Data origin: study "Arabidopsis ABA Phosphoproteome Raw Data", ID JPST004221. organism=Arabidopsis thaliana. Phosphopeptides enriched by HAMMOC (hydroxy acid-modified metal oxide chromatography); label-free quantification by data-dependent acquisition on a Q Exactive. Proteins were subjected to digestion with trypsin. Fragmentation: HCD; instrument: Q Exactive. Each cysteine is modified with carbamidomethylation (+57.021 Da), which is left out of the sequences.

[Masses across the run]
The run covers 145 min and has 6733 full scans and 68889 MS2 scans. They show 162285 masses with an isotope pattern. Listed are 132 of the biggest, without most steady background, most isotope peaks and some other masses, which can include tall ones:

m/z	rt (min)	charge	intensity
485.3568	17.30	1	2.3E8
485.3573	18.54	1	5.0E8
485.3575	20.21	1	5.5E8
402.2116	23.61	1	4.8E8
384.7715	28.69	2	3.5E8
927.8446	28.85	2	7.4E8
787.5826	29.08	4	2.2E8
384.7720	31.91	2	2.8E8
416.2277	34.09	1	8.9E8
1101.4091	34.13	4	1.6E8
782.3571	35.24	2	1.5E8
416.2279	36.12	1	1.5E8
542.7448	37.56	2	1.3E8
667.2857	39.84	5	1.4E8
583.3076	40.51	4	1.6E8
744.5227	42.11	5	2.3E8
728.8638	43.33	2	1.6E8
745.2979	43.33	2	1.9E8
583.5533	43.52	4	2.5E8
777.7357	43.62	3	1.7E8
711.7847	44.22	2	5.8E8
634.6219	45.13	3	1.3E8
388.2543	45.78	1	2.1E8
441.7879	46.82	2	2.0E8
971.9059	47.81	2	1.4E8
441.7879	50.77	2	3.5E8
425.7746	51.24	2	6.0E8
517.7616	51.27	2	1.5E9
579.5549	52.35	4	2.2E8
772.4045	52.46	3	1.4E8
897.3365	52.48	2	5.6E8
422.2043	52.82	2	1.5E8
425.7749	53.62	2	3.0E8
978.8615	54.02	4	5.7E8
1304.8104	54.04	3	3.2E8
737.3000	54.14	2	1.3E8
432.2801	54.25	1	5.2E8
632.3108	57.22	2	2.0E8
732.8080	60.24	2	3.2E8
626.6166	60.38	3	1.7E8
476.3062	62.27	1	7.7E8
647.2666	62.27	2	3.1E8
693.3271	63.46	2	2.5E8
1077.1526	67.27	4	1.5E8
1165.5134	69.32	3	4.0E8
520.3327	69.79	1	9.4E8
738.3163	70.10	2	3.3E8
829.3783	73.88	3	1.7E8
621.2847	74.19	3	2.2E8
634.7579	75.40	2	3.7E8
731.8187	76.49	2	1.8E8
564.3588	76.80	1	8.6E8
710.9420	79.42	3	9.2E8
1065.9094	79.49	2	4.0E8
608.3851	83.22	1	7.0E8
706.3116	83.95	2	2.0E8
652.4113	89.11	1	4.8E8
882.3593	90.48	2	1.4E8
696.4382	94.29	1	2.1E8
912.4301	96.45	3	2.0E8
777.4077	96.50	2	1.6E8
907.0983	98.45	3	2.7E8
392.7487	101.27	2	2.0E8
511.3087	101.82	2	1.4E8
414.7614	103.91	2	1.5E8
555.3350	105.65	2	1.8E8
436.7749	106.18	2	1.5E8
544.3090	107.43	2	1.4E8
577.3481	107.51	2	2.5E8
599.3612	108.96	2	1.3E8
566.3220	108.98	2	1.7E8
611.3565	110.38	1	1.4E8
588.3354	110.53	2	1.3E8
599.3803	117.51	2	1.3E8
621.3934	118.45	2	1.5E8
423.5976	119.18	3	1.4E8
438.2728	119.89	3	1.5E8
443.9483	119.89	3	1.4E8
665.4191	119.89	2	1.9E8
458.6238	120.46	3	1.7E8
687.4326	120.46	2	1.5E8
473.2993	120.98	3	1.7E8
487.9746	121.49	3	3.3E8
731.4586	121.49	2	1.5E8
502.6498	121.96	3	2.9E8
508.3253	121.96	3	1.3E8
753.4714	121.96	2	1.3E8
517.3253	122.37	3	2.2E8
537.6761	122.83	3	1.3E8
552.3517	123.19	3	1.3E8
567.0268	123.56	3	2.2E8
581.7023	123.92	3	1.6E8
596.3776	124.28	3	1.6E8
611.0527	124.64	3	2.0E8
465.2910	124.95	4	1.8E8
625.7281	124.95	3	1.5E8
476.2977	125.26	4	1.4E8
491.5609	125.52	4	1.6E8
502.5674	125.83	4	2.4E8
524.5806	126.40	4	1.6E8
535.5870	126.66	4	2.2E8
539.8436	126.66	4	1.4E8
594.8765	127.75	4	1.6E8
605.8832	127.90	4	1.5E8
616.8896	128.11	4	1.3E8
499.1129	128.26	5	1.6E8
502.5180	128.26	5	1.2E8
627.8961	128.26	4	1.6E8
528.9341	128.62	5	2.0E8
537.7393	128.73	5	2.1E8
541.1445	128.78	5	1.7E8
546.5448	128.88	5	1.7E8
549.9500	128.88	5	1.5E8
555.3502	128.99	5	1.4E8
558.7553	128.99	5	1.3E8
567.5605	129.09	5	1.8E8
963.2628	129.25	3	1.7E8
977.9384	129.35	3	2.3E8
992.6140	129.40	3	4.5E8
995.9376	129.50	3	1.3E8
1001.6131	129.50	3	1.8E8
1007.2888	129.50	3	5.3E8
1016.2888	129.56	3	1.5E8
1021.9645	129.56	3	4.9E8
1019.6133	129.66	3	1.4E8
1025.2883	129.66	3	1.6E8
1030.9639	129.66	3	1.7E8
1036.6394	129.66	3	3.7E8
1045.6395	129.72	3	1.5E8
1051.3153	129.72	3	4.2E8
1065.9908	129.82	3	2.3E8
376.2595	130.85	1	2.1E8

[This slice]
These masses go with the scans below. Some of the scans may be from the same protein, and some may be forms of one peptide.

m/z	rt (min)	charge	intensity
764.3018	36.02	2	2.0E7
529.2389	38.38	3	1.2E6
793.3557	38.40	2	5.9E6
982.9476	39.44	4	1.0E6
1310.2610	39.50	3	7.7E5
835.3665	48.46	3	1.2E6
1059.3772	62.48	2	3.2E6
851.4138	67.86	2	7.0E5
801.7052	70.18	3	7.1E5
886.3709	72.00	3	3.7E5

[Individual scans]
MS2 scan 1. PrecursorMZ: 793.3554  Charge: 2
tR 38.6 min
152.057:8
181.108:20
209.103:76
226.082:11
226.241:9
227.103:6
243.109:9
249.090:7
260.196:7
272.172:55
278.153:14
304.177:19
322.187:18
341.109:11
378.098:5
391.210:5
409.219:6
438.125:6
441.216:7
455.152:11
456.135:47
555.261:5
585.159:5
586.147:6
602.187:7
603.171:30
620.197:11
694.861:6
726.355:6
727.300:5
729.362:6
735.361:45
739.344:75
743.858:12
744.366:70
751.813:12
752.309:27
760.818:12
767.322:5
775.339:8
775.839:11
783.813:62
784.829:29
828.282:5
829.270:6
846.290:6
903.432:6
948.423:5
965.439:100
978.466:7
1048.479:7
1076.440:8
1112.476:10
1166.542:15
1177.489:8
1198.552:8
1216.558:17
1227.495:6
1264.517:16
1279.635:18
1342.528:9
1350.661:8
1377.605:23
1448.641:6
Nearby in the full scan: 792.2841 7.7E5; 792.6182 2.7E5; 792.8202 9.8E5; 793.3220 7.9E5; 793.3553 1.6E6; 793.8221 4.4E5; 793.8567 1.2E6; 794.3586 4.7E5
What each peak is: [(272.17, "y2+ +PR"), (1076.44, "y10+"), (1177.49, "y11+ +T"), (1264.52, "y12+ +S"), (1377.61, "y13+ +L"), (1448.64, "y14+ +A"), (209.10, "b2+ +HA"), (322.19, "b3+ +L"), (409.22, "b4+ +S"), (978.47, "y10-H3PO4+"), (1166.54, "y12-H3PO4+"), (1279.64, "y13-H3PO4+"), (1350.66, "y14-H3PO4+"), (304.18, "b3-H2O+"), (391.21, "b4-H2O+"), (1216.56, "b13-H3PO4+"), (181.11, "a2+"), (744.37, "parent-H3PO4++")]
Candidate: HALSTGSFASTSS[Phospho]PR
Est. probability: 0.70
Other possibilities: HALSTGSFAS[Phospho]TSSPR, probability 0.05; HALSTGS[Phospho]FASTSSPR, probability 0.05; none of these, probability 0.20
The peaks do not settle the modification site.
Protein: ATP-dependent helicase BRM (BRM, Q6EVK6)
Further peaks fit a co-eluting peptide: QNDDM[Oxidation]PEPSNYMK (2+), giving b2+ 243.11, y2+ 278.15, y3+ 441.22, y4+ 555.26, b5+ 620.20, y6+ 739.34, b7+ 846.29, y8+ 965.44, y9+ 1112.48, y10+ 1227.50, y11+ 1342.53

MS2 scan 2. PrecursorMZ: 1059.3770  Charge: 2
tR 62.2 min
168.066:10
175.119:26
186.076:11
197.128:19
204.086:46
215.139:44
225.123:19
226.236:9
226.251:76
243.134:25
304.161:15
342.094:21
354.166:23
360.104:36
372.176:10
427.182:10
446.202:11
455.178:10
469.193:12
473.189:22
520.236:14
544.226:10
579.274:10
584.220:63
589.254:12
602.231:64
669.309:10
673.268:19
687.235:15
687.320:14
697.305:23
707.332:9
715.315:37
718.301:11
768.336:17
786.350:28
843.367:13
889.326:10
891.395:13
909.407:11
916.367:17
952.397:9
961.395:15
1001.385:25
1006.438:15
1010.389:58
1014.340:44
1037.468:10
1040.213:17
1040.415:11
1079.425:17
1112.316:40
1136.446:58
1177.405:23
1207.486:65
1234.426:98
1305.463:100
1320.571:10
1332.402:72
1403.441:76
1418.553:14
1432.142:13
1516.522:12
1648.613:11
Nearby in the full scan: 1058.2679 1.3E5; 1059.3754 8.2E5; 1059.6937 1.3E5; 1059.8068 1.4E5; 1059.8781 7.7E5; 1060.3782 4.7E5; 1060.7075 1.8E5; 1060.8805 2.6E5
What each peak is: [(175.12, "y1+ +R"), (304.16, "y2+ +E"), (520.24, "y4+ +SE"), (687.24, "y5+ +S[Phospho]"), (1112.32, "y8+ +S[Phospho]EE"), (1332.40, "y10+ +GY"), (1403.44, "y11+ +A"), (1516.52, "y12+ +I"), (243.13, "b2+ +EI"), (372.18, "b3+ +E"), (602.23, "b5+ +DD"), (715.32, "b6+ +I"), (786.35, "b7+ +A"), (843.37, "b8+ +G"), (1006.44, "b9+ +Y"), (589.25, "y5-H3PO4+"), (718.30, "y6-H3PO4+"), (1014.34, "y8-H3PO4+"), (1177.41, "y9-H3PO4+"), (1234.43, "y10-H3PO4+"), (1305.46, "y11-H3PO4+"), (1418.55, "y12-H3PO4+"), (1648.61, "y14-H3PO4+"), (889.33, "y15-H3PO4++"), (225.12, "b2-H2O+"), (354.17, "b3-H2O+"), (469.19, "b4-H2O+"), (584.22, "b5-H2O+"), (697.31, "b6-H2O+"), (768.34, "b7-H2O+"), (215.14, "a2+"), (687.32, "a6+"), (1010.39, "parent-H3PO4++"), (342.09, "internal EDD-H2O"), (360.10, "internal EDD"), (473.19, "internal IEDD")]
Candidate: EIEDDIAGYS[Phospho]EES[Phospho]SEER
Est. probability: 0.95
Other possibilities: nothing close
Protein: ATP-dependent helicase BRM (BRM, Q6EVK6)

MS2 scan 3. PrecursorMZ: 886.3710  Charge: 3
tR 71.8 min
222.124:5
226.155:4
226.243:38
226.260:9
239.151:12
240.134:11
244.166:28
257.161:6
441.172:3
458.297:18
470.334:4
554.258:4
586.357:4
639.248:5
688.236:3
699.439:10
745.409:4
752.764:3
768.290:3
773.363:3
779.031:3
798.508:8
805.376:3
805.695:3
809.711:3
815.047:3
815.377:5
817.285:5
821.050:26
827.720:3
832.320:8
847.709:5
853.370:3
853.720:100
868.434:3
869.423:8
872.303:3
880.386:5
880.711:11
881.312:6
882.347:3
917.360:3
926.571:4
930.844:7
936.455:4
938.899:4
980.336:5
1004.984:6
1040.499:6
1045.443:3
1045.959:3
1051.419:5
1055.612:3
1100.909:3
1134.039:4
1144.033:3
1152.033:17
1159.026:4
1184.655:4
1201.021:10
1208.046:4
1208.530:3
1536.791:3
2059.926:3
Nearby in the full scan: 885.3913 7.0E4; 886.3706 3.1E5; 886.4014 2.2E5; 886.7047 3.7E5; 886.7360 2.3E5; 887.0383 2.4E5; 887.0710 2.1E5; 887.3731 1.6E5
What each peak is: [(458.30, "y4+"), (586.36, "y5+ +Q"), (699.44, "y6+ +L"), (798.51, "y7+ +V"), (926.57, "y8+ +Q"), (1055.61, "y9+ +E"), (1184.66, "y10+ +E"), (936.46, "y16++"), (1004.98, "y17++ +H"), (1040.50, "y18++ +A"), (1208.05, "y20-H2O++"), (1208.53, "y20-NH3++"), (752.76, "b13-H3PO4++"), (817.29, "b14-H3PO4++"), (881.31, "b15-H3PO4++"), (930.84, "b16-H3PO4++"), (1051.42, "b18-H3PO4++")]
Candidate: S[Phospho]GS[Phospho]WAHDRDEGDEEQVLQPTIK
Est. probability: 0.90
Other possibilities: nothing close
Protein: ATP-dependent helicase BRM (BRM, Q6EVK6)

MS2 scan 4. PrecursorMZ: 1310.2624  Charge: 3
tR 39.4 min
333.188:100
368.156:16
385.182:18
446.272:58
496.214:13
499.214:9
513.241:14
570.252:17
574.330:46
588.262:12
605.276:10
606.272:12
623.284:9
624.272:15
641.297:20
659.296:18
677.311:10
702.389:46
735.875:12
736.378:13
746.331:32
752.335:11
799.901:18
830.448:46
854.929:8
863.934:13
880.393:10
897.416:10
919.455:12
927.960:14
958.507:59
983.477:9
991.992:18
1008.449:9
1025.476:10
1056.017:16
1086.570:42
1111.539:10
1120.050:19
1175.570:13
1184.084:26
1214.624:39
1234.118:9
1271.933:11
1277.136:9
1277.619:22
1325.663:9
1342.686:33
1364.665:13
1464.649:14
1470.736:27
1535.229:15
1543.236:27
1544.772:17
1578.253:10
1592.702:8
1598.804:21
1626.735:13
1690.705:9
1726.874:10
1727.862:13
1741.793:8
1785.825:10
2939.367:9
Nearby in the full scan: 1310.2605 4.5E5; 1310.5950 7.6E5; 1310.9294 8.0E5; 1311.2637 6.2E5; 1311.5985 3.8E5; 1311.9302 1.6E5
What each peak is: [(333.19, "y3+ +ASR"), (446.27, "y4+ +L"), (574.33, "y5+ +Q"), (702.39, "y6+ +Q"), (830.45, "y7+ +Q"), (958.51, "y8+ +Q"), (1086.57, "y9+ +Q"), (1214.62, "y10+ +Q"), (1342.69, "y11+ +Q"), (1470.74, "y12+ +Q"), (735.88, "y12++"), (1598.80, "y13+ +Q"), (799.90, "y13++"), (1726.87, "y14+ +Q"), (863.93, "y14++"), (927.96, "y15++ +Q"), (991.99, "y16++ +Q"), (1056.02, "y17++ +Q"), (1120.05, "y18++ +Q"), (1184.08, "y19++ +Q"), (1277.14, "y21++ +SV"), (1543.24, "y27++"), (1626.74, "y28++ +S[Phospho]"), (606.27, "b7+"), (677.31, "b8+ +A"), (1325.66, "y11-NH3+"), (854.93, "y14-H2O++"), (919.46, "y15-NH3++"), (983.48, "y16-NH3++"), (1111.54, "y18-NH3++"), (1175.57, "y19-NH3++"), (588.26, "b7-H2O+"), (659.30, "b8-H2O+"), (746.33, "b9-H3PO4+"), (1464.65, "b17-H3PO4+"), (1592.70, "b18-H3PO4+"), (385.18, "internal QQQ"), (513.24, "internal QQQQ"), (736.38, "y12++ isotope")]
Candidate: TASTSSAAS[Phospho]PSSSSSSVQQQQQQQQQQQQQQQLASR
Est. probability: 0.75
Other possibilities: TASTSSAASPS[Phospho]SSSSSVQQQQQQQQQQQQQQQLASR, probability 0.05; TASTSSAASPSS[Phospho]SSSSVQQQQQQQQQQQQQQQLASR, probability 0.05; TASTSSAASPSSS[Phospho]SSSVQQQQQQQQQQQQQQQLASR, probability 0.05
The peaks do not settle the modification site.
Protein: ATP-dependent helicase BRM (BRM, Q6EVK6)

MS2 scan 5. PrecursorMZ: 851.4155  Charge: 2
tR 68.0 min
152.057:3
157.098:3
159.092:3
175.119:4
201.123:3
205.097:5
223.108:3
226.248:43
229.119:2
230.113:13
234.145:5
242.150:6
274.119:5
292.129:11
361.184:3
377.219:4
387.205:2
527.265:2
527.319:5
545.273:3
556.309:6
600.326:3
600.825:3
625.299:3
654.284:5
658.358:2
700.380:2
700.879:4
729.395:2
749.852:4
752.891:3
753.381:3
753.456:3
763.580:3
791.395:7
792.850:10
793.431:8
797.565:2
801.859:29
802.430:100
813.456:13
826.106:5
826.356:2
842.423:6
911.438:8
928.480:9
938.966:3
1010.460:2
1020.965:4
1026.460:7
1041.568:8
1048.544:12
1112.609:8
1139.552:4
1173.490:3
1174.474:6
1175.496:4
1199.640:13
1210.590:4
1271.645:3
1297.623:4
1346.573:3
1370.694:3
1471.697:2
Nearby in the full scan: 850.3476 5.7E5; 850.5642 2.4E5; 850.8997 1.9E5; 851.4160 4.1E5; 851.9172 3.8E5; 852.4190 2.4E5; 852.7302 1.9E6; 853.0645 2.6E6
What each peak is: [(234.15, "y2+ +SK"), (654.28, "y6+"), (911.44, "y8+ +TR"), (1026.46, "y9+ +D"), (1139.55, "y10+ +L"), (1210.59, "y11+ +A"), (1297.62, "y12+ +S"), (205.10, "b2+ +FG"), (292.13, "b3+ +S"), (791.40, "b8+"), (1048.54, "b10+ +TR"), (556.31, "y6-H3PO4+"), (813.46, "y8-H3PO4+"), (928.48, "y9-H3PO4+"), (1041.57, "y10-H3PO4+"), (1112.61, "y11-H3PO4+"), (1199.64, "y12-H3PO4+"), (600.33, "y12-H3PO4++"), (700.38, "y14-H3PO4++"), (274.12, "b3-H2O+"), (387.21, "b4-H2O+"), (545.27, "b6-H2O+"), (658.36, "b7-H2O+"), (1271.65, "b13-H3PO4+"), (802.43, "parent-H3PO4++"), (201.12, "internal SL"), (229.12, "internal LD"), (600.83, "y12-H3PO4++ isotope")]
Candidate: FGSLSALDTRPGS[Phospho]VSK
Est. probability: 0.95
Other possibilities: nothing close
Protein: ATP-dependent helicase BRM (BRM, Q6EVK6)

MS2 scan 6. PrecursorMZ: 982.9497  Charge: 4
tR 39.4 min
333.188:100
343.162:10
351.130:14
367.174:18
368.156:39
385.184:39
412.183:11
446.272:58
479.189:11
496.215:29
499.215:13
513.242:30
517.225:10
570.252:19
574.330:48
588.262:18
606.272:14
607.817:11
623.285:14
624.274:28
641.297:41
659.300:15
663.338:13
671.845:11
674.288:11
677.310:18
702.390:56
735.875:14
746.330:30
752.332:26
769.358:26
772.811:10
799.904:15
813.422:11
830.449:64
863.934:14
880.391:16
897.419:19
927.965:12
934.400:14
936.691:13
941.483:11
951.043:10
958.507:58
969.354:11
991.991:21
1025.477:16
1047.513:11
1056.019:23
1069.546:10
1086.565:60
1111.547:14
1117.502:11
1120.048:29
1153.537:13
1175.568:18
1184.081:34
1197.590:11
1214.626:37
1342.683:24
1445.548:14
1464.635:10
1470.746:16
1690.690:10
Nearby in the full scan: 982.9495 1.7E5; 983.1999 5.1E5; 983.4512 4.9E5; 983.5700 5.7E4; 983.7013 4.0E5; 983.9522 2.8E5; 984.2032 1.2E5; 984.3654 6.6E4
What each peak is: [(333.19, "y3+ +ASR"), (446.27, "y4+ +L"), (574.33, "y5+ +Q"), (702.39, "y6+ +Q"), (830.45, "y7+ +Q"), (958.51, "y8+ +Q"), (1086.57, "y9+ +Q"), (1214.63, "y10+ +Q"), (607.82, "y10++"), (1342.68, "y11+ +Q"), (671.85, "y11++"), (1470.75, "y12+ +Q"), (735.88, "y12++"), (799.90, "y13++ +Q"), (863.93, "y14++ +Q"), (927.97, "y15++ +Q"), (991.99, "y16++ +Q"), (1056.02, "y17++ +Q"), (1120.05, "y18++ +Q"), (1184.08, "y19++ +Q"), (606.27, "b7+"), (677.31, "b8+ +A"), (1690.69, "b18+"), (813.42, "y7-NH3+"), (941.48, "y8-NH3+"), (1069.55, "y9-NH3+"), (1197.59, "y10-NH3+"), (663.34, "y11-NH3++"), (1047.51, "y17-NH3++"), (1111.55, "y18-NH3++"), (1175.57, "y19-NH3++"), (343.16, "b4-H2O+"), (517.23, "b6-H2O+"), (588.26, "b7-H2O+"), (659.30, "b8-H2O+"), (746.33, "b9-H3PO4+"), (1445.55, "b16-H2O+"), (1464.64, "b17-H3PO4+"), (385.18, "internal QQQ"), (513.24, "internal QQQQ")]
Candidate: TASTSSAAS[Phospho]PSSSSSSVQQQQQQQQQQQQQQQLASR
Est. probability: 0.40
Other possibilities: TASTSSAASPSS[Phospho]SSSSVQQQQQQQQQQQQQQQLASR, probability 0.10; TASTSSAASPSSS[Phospho]SSSVQQQQQQQQQQQQQQQLASR, probability 0.10; TASTSSAASPSSSS[Phospho]SSVQQQQQQQQQQQQQQQLASR, probability 0.10; none of these, probability 0.30
The peaks do not settle the modification site.
Protein: ATP-dependent helicase BRM (BRM, Q6EVK6), if the peptide is right

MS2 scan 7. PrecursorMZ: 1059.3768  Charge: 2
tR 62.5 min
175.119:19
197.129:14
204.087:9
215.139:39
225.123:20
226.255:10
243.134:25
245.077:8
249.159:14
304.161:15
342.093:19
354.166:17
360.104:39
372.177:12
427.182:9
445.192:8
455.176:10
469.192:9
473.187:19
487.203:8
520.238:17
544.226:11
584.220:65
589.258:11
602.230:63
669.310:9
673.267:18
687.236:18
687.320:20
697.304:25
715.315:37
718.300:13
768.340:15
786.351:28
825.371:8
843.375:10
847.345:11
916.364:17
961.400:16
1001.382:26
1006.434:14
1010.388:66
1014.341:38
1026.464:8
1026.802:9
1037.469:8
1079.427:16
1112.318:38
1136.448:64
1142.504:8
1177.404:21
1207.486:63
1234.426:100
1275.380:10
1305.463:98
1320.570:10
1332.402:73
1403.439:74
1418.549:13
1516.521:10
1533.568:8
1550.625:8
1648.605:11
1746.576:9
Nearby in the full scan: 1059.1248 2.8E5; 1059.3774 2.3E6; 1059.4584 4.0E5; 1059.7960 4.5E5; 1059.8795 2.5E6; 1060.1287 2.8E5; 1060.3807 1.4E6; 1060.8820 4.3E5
The same precursor as scan 2 and at about the same time. The peaks in common include scan 2's y1+, y2+, y4+, y5+, y8+, y10+, y11+ and y12+.
What each peak is: [(175.12, "y1+ +R"), (304.16, "y2+ +E"), (520.24, "y4+ +SE"), (687.24, "y5+ +S[Phospho]"), (1112.32, "y8+ +S[Phospho]EE"), (1275.38, "y9+ +Y"), (1332.40, "y10+ +G"), (1403.44, "y11+ +A"), (1516.52, "y12+ +I"), (1746.58, "y14+ +DD"), (243.13, "b2+ +EI"), (372.18, "b3+ +E"), (487.20, "b4+ +D"), (602.23, "b5+ +D"), (715.32, "b6+ +I"), (786.35, "b7+ +A"), (843.38, "b8+ +G"), (1006.43, "b9+ +Y"), (589.26, "y5-H3PO4+"), (718.30, "y6-H3PO4+"), (847.35, "y7-H3PO4+"), (1014.34, "y8-H3PO4+"), (1177.40, "y9-H3PO4+"), (1234.43, "y10-H3PO4+"), (1305.46, "y11-H3PO4+"), (1418.55, "y12-H3PO4+"), (1533.57, "y13-H3PO4+"), (1648.61, "y14-H3PO4+"), (225.12, "b2-H2O+"), (354.17, "b3-H2O+"), (469.19, "b4-H2O+"), (584.22, "b5-H2O+"), (697.30, "b6-H2O+"), (768.34, "b7-H2O+"), (215.14, "a2+"), (687.32, "a6+"), (1010.39, "parent-H3PO4++"), (245.08, "internal ED"), (342.09, "internal EDD-H2O"), (360.10, "internal EDD"), (473.19, "internal IEDD")]
Candidate: EIEDDIAGYS[Phospho]EES[Phospho]SEER
Est. probability: 0.95
Other possibilities: nothing close
Protein: ATP-dependent helicase BRM (BRM, Q6EVK6)

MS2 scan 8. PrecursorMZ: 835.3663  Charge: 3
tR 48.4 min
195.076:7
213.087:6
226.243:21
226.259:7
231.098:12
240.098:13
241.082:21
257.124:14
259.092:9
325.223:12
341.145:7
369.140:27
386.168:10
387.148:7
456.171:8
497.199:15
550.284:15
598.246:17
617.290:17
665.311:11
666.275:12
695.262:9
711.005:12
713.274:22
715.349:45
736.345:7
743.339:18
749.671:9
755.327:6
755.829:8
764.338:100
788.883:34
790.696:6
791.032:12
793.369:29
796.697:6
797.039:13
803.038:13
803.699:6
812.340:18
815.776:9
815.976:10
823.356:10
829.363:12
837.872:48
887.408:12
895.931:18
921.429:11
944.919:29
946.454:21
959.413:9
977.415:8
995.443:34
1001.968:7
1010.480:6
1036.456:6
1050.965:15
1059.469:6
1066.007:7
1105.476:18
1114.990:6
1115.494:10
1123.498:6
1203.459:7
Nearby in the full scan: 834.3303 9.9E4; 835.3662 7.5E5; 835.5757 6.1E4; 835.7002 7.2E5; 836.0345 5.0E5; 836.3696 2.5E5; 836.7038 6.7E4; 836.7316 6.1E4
What each peak is: [(550.28, "y5+"), (665.31, "y6+ +D"), (736.35, "y7+ +A"), (793.37, "y8+ +G"), (921.43, "y9+ +Q"), (1036.46, "y10+ +D"), (1203.46, "y11+ +S[Phospho]"), (666.28, "y12++ +K"), (764.34, "y14++ +PV"), (837.87, "y15++ +F"), (887.41, "y16++ +V"), (944.92, "y17++ +D"), (995.44, "y18++ +T"), (1059.47, "y19++ +Q"), (1123.50, "y20++ +Q"), (259.09, "b2+ +EE"), (387.15, "b3+ +Q"), (977.42, "b8+"), (1105.48, "y11-H3PO4+"), (617.29, "y12-H3PO4++"), (715.35, "y14-H3PO4++"), (755.33, "y14-H2O++"), (755.83, "y14-NH3++"), (788.88, "y15-H3PO4++"), (895.93, "y17-H3PO4++"), (946.45, "y18-H3PO4++"), (1010.48, "y19-H3PO4++"), (1050.97, "y19-NH3++"), (1114.99, "y20-NH3++"), (241.08, "b2-H2O+"), (369.14, "b3-H2O+"), (497.20, "b4-H2O+"), (598.25, "b5-H2O+"), (713.27, "b6-H2O+"), (812.34, "b7-H2O+"), (959.41, "b8-H2O+"), (743.34, "b13-H3PO4++"), (231.10, "a2+"), (829.36, "parent-H2O+++"), (257.12, "internal QQ"), (325.22, "internal PVK"), (386.17, "internal EQQ"), (1115.49, "y20-NH3++ isotope")]
Candidate: EEQQTDVFPVKS[Phospho]DQGADSSTQK
Est. probability: 0.99
Other possibilities: nothing close
Protein: ATP-dependent helicase BRM (BRM, Q6EVK6)

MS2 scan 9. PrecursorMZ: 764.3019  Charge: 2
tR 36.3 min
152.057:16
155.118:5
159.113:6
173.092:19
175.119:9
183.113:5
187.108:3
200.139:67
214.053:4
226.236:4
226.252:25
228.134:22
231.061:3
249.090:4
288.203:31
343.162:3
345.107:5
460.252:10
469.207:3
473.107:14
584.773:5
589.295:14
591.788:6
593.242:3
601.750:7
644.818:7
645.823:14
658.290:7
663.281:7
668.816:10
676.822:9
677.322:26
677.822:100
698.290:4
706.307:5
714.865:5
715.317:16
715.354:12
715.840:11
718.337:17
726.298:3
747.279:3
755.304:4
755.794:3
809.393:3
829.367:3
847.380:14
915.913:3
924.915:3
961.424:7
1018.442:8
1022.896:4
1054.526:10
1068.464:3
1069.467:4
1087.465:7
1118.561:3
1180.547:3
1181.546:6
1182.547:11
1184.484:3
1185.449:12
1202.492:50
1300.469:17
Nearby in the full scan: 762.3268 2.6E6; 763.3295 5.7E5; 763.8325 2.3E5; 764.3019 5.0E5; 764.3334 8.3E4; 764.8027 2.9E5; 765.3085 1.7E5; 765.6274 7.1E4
What each peak is: [(175.12, "y1+ +R"), (288.20, "y2+ +I"), (460.25, "y4+ +GD"), (589.30, "y5+ +E"), (718.34, "y6+ +E"), (847.38, "y7+ +E"), (961.42, "y8+ +N"), (1018.44, "y9+ +G"), (1185.45, "y10+ +S[Phospho]"), (1300.47, "y11+ +D"), (228.13, "b2+ +NI"), (343.16, "b3+ +D"), (829.37, "y7-H2O+"), (1087.47, "y10-H3PO4+"), (1202.49, "y11-H3PO4+"), (601.75, "y11-H3PO4++"), (658.29, "y12-H3PO4++"), (469.21, "b5-H3PO4+"), (200.14, "a2+"), (715.32, "parent-H3PO4++"), (755.30, "parent-H2O++"), (755.79, "parent-NH3++")]
Candidate: NIDS[Phospho]GNEEEGDIR
Est. probability: 0.99
Other possibilities: nothing close
Protein: ATP-dependent helicase BRM (BRM, Q6EVK6)

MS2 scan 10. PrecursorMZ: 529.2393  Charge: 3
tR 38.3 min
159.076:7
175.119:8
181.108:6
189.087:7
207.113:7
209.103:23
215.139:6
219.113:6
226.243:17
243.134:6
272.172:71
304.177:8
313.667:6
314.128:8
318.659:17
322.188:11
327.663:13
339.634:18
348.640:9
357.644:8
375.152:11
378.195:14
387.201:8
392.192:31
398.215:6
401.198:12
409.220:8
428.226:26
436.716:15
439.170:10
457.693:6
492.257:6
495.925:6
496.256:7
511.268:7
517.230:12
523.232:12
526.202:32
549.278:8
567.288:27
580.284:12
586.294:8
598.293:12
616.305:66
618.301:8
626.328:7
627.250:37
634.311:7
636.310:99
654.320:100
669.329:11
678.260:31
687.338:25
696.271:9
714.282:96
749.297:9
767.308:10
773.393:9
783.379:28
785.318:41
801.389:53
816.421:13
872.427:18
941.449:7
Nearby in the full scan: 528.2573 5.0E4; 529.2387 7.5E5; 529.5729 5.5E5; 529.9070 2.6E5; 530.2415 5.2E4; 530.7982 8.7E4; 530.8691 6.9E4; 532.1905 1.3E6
What each peak is: [(175.12, "y1+ +R"), (272.17, "y2+ +P"), (439.17, "y3+ +S[Phospho]"), (526.20, "y4+ +S"), (627.25, "y5+ +T"), (314.13, "y5++"), (714.28, "y6+ +S"), (357.64, "y6++"), (785.32, "y7+ +A"), (209.10, "b2+ +HA"), (322.19, "b3+ +L"), (409.22, "b4+ +S"), (567.29, "b6+ +TG"), (654.32, "b7+ +S"), (327.66, "b7++"), (801.39, "b8+ +F"), (401.20, "b8++"), (872.43, "b9+ +A"), (436.72, "b9++"), (428.23, "y4-H3PO4+"), (616.31, "y6-H3PO4+"), (696.27, "y6-H2O+"), (348.64, "y6-H2O++"), (687.34, "y7-H3PO4+"), (767.31, "y7-H2O+"), (457.69, "y8-H2O++"), (304.18, "b3-H2O+"), (492.26, "b5-H2O+"), (549.28, "b6-H2O+"), (636.31, "b7-H2O+"), (318.66, "b7-H2O++"), (783.38, "b8-H2O+"), (392.19, "b8-H2O++"), (941.45, "b10-H2O+"), (181.11, "a2+"), (626.33, "a7+"), (773.39, "a8+"), (523.23, "parent-H2O+++"), (159.08, "internal TG"), (189.09, "internal ST"), (219.11, "internal FA")]
Candidate: HALSTGSFASTSS[Phospho]PR
Est. probability: 0.98
Other possibilities: nothing close
Protein: ATP-dependent helicase BRM (BRM, Q6EVK6)

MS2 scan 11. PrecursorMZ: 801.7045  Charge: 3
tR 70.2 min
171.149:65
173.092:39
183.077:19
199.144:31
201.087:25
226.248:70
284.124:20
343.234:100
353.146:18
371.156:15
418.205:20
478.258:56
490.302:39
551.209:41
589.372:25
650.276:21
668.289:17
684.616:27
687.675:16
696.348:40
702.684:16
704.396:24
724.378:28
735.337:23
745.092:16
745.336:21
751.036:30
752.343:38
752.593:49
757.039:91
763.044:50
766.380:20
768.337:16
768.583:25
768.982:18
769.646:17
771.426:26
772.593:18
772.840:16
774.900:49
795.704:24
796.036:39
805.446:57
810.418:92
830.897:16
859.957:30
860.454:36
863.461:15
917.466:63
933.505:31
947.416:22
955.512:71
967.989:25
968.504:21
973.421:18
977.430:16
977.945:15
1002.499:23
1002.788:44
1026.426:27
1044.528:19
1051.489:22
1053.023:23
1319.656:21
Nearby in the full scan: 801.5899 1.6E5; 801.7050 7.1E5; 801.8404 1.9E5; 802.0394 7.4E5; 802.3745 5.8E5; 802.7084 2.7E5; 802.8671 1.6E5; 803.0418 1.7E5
What each peak is: [(343.23, "y3+ +PVK"), (490.30, "y4+ +F"), (589.37, "y5+ +V"), (704.40, "y6+ +D"), (805.45, "y7+ +T"), (933.51, "y8+ +Q"), (1319.66, "y11+ +EEQ"), (724.38, "y12++ +K"), (774.90, "y13++ +T"), (810.42, "y14++ +A"), (859.96, "y15++ +V"), (917.47, "y16++ +D"), (967.99, "y17++ +T"), (1051.49, "y18++ +S[Phospho]"), (201.09, "b2+ +EA"), (1044.53, "y9-NH3+"), (766.38, "y13-NH3++"), (1002.50, "y18-H3PO4++"), (1053.02, "y19-H3PO4++"), (183.08, "b2-H2O+"), (284.12, "b3-H2O+"), (371.16, "b4-H3PO4+"), (173.09, "a2+"), (795.70, "parent-H2O+++"), (796.04, "parent-NH3+++"), (860.45, "y15++ isotope")]
Candidate: EATS[Phospho]TDVATKEEQQTDVFPVK
Est. probability: 0.90
Other possibilities: nothing close
Protein: ATP-dependent helicase BRM (BRM, Q6EVK6)

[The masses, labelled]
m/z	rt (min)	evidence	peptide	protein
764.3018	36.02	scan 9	NIDS[Phospho]GNEEEGDIR	BRM
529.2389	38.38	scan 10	HALSTGSFASTSS[Phospho]PR	BRM
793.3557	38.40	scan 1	HALSTGSFASTSS[Phospho]PR (site uncertain)	BRM
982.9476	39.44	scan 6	TASTSSAAS[Phospho]PSSSSSSVQQQQQQQQQQQQQQQLASR (only a guess)	BRM, if the peptide is right
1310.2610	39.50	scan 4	TASTSSAAS[Phospho]PSSSSSSVQQQQQQQQQQQQQQQLASR (site uncertain)	BRM
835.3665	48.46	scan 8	EEQQTDVFPVKS[Phospho]DQGADSSTQK	BRM
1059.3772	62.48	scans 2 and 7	EIEDDIAGYS[Phospho]EES[Phospho]SEER	BRM
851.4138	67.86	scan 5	FGSLSALDTRPGS[Phospho]VSK	BRM
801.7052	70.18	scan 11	EATS[Phospho]TDVATKEEQQTDVFPVK	BRM
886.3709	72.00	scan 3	S[Phospho]GS[Phospho]WAHDRDEGDEEQVLQPTIK	BRM

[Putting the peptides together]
- Scans 1, 2, 3, 4, 5, 7, 8, 9, 10 and 11: 8 peptides of ATP-dependent helicase BRM (BRM, Q6EVK6). These scans cover residues 22-57, 344-358, 578-609, 1621-1650, 1722-1737 and 1761-1782 of its 2193 residues. Scan 6 may belong here too.